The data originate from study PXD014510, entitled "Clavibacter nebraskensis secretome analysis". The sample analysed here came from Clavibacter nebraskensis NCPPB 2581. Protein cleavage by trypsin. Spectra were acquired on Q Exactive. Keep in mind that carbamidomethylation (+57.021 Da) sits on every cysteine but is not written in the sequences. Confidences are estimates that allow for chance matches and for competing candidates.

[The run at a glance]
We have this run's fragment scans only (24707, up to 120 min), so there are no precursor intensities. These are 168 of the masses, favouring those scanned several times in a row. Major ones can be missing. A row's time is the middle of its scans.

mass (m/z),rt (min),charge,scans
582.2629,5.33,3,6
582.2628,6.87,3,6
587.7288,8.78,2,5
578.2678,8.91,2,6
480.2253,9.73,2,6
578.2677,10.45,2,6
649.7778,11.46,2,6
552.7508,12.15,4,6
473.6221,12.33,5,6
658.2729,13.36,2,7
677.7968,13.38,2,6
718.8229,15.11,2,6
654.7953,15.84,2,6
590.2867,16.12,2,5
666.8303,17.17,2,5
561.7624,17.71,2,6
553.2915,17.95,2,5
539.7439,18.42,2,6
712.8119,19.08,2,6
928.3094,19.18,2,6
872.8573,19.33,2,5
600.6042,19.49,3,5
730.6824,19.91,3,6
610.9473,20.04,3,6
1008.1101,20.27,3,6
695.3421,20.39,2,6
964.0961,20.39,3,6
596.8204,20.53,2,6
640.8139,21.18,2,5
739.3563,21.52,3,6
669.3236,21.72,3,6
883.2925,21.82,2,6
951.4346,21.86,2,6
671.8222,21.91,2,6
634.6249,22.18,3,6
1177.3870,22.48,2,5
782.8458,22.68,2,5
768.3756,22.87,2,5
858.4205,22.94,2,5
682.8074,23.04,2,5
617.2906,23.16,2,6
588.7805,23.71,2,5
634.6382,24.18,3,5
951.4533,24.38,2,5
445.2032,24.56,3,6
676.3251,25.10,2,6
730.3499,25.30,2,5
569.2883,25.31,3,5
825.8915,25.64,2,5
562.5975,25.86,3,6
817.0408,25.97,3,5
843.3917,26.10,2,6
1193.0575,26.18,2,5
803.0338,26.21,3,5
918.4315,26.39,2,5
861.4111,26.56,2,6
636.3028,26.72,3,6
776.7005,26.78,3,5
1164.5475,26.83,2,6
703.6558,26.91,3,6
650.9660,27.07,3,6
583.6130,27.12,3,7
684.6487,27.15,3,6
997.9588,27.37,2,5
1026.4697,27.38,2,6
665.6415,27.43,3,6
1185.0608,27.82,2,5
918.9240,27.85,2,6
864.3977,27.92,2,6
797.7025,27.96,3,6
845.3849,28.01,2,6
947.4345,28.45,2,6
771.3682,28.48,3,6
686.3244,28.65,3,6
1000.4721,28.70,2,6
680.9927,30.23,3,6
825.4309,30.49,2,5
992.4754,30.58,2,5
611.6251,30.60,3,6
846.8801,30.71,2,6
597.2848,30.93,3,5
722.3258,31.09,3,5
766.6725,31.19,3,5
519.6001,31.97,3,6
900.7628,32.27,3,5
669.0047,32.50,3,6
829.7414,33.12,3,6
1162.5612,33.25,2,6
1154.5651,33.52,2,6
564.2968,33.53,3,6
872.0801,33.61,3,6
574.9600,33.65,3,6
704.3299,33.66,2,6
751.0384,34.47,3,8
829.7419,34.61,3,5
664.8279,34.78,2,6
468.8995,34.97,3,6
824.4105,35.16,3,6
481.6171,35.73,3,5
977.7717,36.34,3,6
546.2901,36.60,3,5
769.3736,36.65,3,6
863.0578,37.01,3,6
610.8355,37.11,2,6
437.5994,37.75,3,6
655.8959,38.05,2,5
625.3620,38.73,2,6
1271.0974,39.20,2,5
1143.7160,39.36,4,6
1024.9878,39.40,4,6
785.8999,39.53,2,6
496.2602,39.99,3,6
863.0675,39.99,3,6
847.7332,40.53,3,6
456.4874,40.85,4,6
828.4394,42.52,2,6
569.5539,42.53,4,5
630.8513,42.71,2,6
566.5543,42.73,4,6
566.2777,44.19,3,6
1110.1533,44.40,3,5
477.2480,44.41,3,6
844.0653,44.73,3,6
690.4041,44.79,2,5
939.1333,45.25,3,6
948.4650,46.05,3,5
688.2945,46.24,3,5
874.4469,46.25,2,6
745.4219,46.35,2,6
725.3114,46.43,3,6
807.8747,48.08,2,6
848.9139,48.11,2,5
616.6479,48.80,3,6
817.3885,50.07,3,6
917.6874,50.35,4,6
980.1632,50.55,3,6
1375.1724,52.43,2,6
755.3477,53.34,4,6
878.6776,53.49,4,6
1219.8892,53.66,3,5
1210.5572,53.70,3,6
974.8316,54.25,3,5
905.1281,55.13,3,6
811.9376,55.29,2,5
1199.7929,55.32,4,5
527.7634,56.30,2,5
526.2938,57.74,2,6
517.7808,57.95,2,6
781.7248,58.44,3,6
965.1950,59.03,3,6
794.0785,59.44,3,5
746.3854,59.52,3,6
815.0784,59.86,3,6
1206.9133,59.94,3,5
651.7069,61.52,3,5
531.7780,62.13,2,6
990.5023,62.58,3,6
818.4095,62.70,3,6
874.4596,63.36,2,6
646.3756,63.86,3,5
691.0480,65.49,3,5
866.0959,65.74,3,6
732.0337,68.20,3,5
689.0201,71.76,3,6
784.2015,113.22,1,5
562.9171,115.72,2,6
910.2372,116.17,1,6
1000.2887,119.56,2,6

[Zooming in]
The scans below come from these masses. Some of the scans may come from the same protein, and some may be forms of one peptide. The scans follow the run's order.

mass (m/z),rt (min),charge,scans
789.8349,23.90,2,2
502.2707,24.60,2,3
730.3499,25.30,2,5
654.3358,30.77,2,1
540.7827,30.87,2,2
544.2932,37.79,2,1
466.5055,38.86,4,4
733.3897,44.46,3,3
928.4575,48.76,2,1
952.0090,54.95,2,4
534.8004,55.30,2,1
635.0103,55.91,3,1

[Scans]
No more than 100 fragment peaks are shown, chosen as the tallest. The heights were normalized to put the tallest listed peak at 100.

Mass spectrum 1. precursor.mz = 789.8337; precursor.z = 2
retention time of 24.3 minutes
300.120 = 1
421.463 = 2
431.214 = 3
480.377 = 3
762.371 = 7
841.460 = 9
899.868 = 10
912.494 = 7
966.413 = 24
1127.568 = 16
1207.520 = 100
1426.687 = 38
Labelled peaks: no assignments
Call: none found

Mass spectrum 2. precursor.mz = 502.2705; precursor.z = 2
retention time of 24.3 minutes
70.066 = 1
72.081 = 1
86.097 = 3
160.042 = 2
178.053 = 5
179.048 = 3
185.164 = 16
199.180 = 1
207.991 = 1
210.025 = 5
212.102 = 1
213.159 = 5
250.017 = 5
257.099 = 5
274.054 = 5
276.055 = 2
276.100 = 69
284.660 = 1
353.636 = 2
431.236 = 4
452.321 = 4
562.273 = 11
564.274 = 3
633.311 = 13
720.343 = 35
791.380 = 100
Labelled peaks: {"y4": 431.236, "y5": 562.273, "y6": 633.311, "y7": 720.343, "y8": 791.380, "b2": 213.159, "a2": 185.164, "imm(V)": 72.081, "imm(L/I)": 86.097}
Call: LVASAMANAR
Probability correct: 0.99
Source protein: Large ribosomal subunit protein uL22 (rplV, A0AAI8ZJI5)

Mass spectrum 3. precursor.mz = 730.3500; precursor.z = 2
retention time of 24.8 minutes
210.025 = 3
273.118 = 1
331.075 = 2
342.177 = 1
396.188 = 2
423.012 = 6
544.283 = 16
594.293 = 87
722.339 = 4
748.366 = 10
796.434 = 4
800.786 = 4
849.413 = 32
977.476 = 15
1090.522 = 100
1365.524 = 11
Labelled peaks: no assignments
Call: no reliable match

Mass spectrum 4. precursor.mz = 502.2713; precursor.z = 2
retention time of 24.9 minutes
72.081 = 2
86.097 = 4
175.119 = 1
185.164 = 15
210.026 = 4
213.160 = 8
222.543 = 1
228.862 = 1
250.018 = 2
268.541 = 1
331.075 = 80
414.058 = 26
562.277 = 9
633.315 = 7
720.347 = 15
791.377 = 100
The same precursor as scan 2. Shared peaks include scan 2's b2, y5, y6, y7 and y8.
Labelled peaks: {"y1": 175.119, "y5": 562.277, "y6": 633.315, "y7": 720.347, "y8": 791.377, "b2": 213.160, "a2": 185.164, "imm(V)": 72.081, "imm(L/I)": 86.097}
Call: LVASAMANAR
Probability correct: 0.99
Source protein: Large ribosomal subunit protein uL22 (rplV, A0AAI8ZJI5)

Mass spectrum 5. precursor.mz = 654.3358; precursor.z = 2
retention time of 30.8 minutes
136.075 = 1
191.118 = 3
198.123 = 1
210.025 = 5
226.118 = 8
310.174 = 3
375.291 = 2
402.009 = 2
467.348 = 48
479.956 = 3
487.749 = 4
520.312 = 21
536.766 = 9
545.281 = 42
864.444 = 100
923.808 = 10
Labelled peaks: {"y2": 310.174, "y4": 520.312, "y8": 864.444, "y10++": 545.281, "y9-H2O++": 487.749, "y10-NH3++": 536.766, "a2": 191.118, "internal-PQ-CO": 198.123, "internal-PQ": 226.118, "imm(Y)": 136.075}
Call: FAPQGASEPIYK
Probability correct: 0.80
Next best: something else, 0.20
Source protein: Large ribosomal subunit protein uL22 (rplV, A0AAI8ZJI5), if the peptide is right

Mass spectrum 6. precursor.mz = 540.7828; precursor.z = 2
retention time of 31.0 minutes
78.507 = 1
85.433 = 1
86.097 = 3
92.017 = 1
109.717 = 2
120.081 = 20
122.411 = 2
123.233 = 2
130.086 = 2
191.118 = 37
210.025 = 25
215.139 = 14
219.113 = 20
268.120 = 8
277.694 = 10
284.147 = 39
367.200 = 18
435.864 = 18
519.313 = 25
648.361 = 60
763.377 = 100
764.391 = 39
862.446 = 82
Labelled peaks: {"y5": 519.313, "y6": 648.361, "y7": 763.377, "y8": 862.446, "b2": 219.113, "y1-NH3": 130.086, "a2": 191.118, "internal-TL": 215.139, "imm(L/I)": 86.097, "imm(F)": 120.081}
Call: AFVDEGTTLK
Probability correct: 0.90
Source protein: Large ribosomal subunit protein uL22 (rplV, A0AAI8ZJI5)

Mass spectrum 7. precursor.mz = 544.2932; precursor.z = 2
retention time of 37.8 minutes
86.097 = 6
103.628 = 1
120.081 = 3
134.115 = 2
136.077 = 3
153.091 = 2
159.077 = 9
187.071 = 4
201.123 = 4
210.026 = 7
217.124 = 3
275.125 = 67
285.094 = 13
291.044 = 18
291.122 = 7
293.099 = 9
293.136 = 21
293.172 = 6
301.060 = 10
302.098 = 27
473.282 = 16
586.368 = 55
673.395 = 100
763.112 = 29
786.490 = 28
Labelled peaks: {"y4": 473.282, "y5": 586.368, "y6": 673.395, "y7": 786.490, "b2": 187.071, "b3": 302.098, "a2": 159.077, "internal-LS": 201.123, "imm(L/I)": 86.097}
Call: DADLSLIQGR
Probability correct: 0.98
Source protein: Ketol-acid reductoisomerase (NADP(+)) (ilvC, A0AAI8ZHH5)

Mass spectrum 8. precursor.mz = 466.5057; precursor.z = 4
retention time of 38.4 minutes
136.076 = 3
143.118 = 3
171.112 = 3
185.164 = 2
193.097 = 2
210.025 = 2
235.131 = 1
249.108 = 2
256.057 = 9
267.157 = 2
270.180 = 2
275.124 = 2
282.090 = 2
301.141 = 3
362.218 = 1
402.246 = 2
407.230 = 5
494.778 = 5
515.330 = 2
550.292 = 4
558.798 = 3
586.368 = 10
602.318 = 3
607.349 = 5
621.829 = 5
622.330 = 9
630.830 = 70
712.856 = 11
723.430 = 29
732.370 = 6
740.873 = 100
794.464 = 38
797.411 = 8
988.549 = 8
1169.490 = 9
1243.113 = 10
Labelled peaks: {"y3": 402.246, "y4": 515.330, "y5": 586.368, "y6": 723.430, "y6++": 362.218, "y7": 794.464, "y9": 988.549, "y9++": 494.778, "y10++": 558.798, "y11++": 602.318, "y12++": 630.830, "y14++": 740.873, "y15++": 797.411, "b2": 171.112, "b3": 270.180, "y10-NH3++": 550.292, "y12-H2O++": 621.829, "y12-NH3++": 622.330, "y14-NH3++": 732.370, "a2": 143.118, "imm(Y)": 136.076}
Call: VAVIGYGSQGHAHALNLR
Probability correct: 0.99
Source protein: Ketol-acid reductoisomerase (NADP(+)) (ilvC, A0AAI8ZHH5)

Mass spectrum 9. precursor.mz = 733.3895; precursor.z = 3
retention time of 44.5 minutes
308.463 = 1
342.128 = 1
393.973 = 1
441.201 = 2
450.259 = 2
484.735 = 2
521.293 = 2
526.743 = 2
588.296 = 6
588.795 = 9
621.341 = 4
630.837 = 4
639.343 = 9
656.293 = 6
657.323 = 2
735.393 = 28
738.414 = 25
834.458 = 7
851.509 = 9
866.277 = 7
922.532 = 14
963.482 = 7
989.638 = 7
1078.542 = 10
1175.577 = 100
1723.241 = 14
Labelled peaks: {"y4": 450.259, "y5": 521.293, "y7": 735.393, "y8": 834.458, "y9": 963.482, "y10": 1078.542, "y11": 1175.577, "y11++": 588.296, "b6": 639.343, "b7": 738.414, "b8": 851.509, "b9": 922.532, "b6-H2O": 621.341, "internal-PDE": 342.128, "internal-PDEV": 441.201}
Call: TSHITVVLATPDEVDVATTTK
Probability correct: 0.99
Source protein: Large ribosomal subunit protein uL22 (rplV, A0AAI8ZJI5)

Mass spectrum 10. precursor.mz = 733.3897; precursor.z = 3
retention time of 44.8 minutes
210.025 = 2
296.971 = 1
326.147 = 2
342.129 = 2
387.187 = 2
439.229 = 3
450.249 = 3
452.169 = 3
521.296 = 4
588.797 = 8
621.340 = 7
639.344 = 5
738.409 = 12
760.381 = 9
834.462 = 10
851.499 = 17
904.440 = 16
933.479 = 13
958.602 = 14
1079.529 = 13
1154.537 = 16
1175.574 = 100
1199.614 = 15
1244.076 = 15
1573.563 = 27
The same precursor as scan 9 and at about the same time. The peaks in common include scan 9's b6, b7, b8, y4, y5, y8 and y11.
Labelled peaks: {"y4": 450.249, "y5": 521.296, "y8": 834.462, "y11": 1175.574, "b3": 326.147, "b4": 439.229, "b6": 639.344, "b7": 738.409, "b8": 851.499, "b6-H2O": 621.340, "internal-PDE": 342.129, "internal-DVAT": 387.187}
Call: TSHITVVLATPDEVDVATTTK
Probability correct: 0.90
Source protein: Large ribosomal subunit protein uL22 (rplV, A0AAI8ZJI5)

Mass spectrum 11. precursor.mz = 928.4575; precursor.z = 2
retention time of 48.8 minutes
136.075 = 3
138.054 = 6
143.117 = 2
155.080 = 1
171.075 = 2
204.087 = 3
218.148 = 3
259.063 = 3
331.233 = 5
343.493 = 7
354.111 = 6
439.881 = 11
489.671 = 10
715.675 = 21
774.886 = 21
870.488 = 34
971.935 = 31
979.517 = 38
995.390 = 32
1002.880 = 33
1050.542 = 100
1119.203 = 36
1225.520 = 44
Labelled peaks: {"y2": 218.148, "y3": 331.233, "y8": 979.517, "y9": 1050.542, "imm(Y)": 136.075}
Call: ADASNSFLAEQDLYIAK
Probability correct: 0.90
Source protein: Large ribosomal subunit protein uL22 (rplV, A0AAI8ZJI5)

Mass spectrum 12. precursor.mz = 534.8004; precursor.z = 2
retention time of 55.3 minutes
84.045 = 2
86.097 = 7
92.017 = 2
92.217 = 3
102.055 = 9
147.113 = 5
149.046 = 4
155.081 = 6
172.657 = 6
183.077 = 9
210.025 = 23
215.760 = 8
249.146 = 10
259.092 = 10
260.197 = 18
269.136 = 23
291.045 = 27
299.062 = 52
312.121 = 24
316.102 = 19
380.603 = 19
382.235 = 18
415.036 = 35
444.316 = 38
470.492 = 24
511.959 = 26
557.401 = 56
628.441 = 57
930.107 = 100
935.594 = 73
Labelled peaks: {"y1": 147.113, "y2": 260.197, "y4": 444.316, "y5": 557.401, "y6": 628.441, "b2": 183.077, "b3": 312.121, "a1": 84.045, "a2": 155.081, "imm(L/I)": 86.097, "imm(E)": 102.055}
Call: [Gln->pyro-Glu]-QAEEALAILK
Probability correct: 0.99
Source protein: Large ribosomal subunit protein uL22 (rplV, A0AAI8ZJI5)

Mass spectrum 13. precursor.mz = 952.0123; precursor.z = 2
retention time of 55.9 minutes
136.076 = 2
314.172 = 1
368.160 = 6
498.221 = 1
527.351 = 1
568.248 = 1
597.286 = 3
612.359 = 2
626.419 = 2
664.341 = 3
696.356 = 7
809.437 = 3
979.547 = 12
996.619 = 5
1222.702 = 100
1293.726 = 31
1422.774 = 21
Labelled peaks: {"y5": 527.351, "y6": 626.419, "y10": 996.619, "y12": 1222.702, "y13": 1293.726, "y14": 1422.774, "b3": 368.160, "internal-IEA": 314.172, "internal-PEGVDV": 597.286, "imm(Y)": 136.076}
Call: FGYIEAPEGVDVVLVAPK
Probability correct: 0.90
Source protein: Ketol-acid reductoisomerase (NADP(+)) (ilvC, A0AAI8ZHH5)

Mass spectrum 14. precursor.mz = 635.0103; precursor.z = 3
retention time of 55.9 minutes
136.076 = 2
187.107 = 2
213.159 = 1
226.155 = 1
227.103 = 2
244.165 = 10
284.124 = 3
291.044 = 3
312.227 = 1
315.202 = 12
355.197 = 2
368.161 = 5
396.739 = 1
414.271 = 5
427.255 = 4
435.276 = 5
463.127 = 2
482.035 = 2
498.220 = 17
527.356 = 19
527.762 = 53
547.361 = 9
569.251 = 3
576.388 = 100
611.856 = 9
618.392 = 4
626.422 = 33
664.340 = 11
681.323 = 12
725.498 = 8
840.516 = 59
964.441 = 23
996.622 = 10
Same neutral mass as scan 13, at another charge and at about the same time. Shared peaks include scan 13's b3, y5 and y6.
Labelled peaks: {"y2": 244.165, "y3": 315.202, "y4": 414.271, "y5": 527.356, "y6": 626.422, "y7": 725.498, "y8": 840.516, "y12++": 611.856, "b3": 368.161, "b6": 681.323, "b9": 964.441, "y2-H2O": 226.155, "internal-VL": 213.159, "internal-PE": 227.103, "internal-PEG": 284.124, "internal-VVL": 312.227, "internal-DVVL": 427.255, "internal-PEGVD": 498.220, "imm(Y)": 136.076}
Call: FGYIEAPEGVDVVLVAPK
Probability correct: 0.99
Source protein: Ketol-acid reductoisomerase (NADP(+)) (ilvC, A0AAI8ZHH5)

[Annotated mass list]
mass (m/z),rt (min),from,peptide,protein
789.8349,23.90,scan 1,unknown,-
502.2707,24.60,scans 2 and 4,LVASAMANAR,rplV
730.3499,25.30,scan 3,unknown,-
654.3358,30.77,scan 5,FAPQGASEPIYK (uncertain),"rplV, if the peptide is right"
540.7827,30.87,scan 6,AFVDEGTTLK,rplV
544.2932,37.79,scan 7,DADLSLIQGR,ilvC
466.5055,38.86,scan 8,VAVIGYGSQGHAHALNLR,ilvC
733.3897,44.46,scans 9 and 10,TSHITVVLATPDEVDVATTTK,rplV
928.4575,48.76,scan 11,ADASNSFLAEQDLYIAK,rplV
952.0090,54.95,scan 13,FGYIEAPEGVDVVLVAPK,ilvC
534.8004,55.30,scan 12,[Gln->pyro-Glu]-QAEEALAILK,rplV
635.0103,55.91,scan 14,FGYIEAPEGVDVVLVAPK,ilvC

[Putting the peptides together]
- Scans 2, 4, 6, 9, 10, 11 and 12: 5 peptides of Large ribosomal subunit protein uL22 (rplV, A0AAI8ZJI5). These scans cover residues 29-38, 51-60, 63-89 and 106-126 of its 130 residues. Scan 5 may belong here too.
- Scans 7, 8, 13 and 14: 3 peptides of Ketol-acid reductoisomerase (NADP(+)) (ilvC, A0AAI8ZHH5). These scans cover residues 9-18, 20-37 and 114-131 of its 341 residues.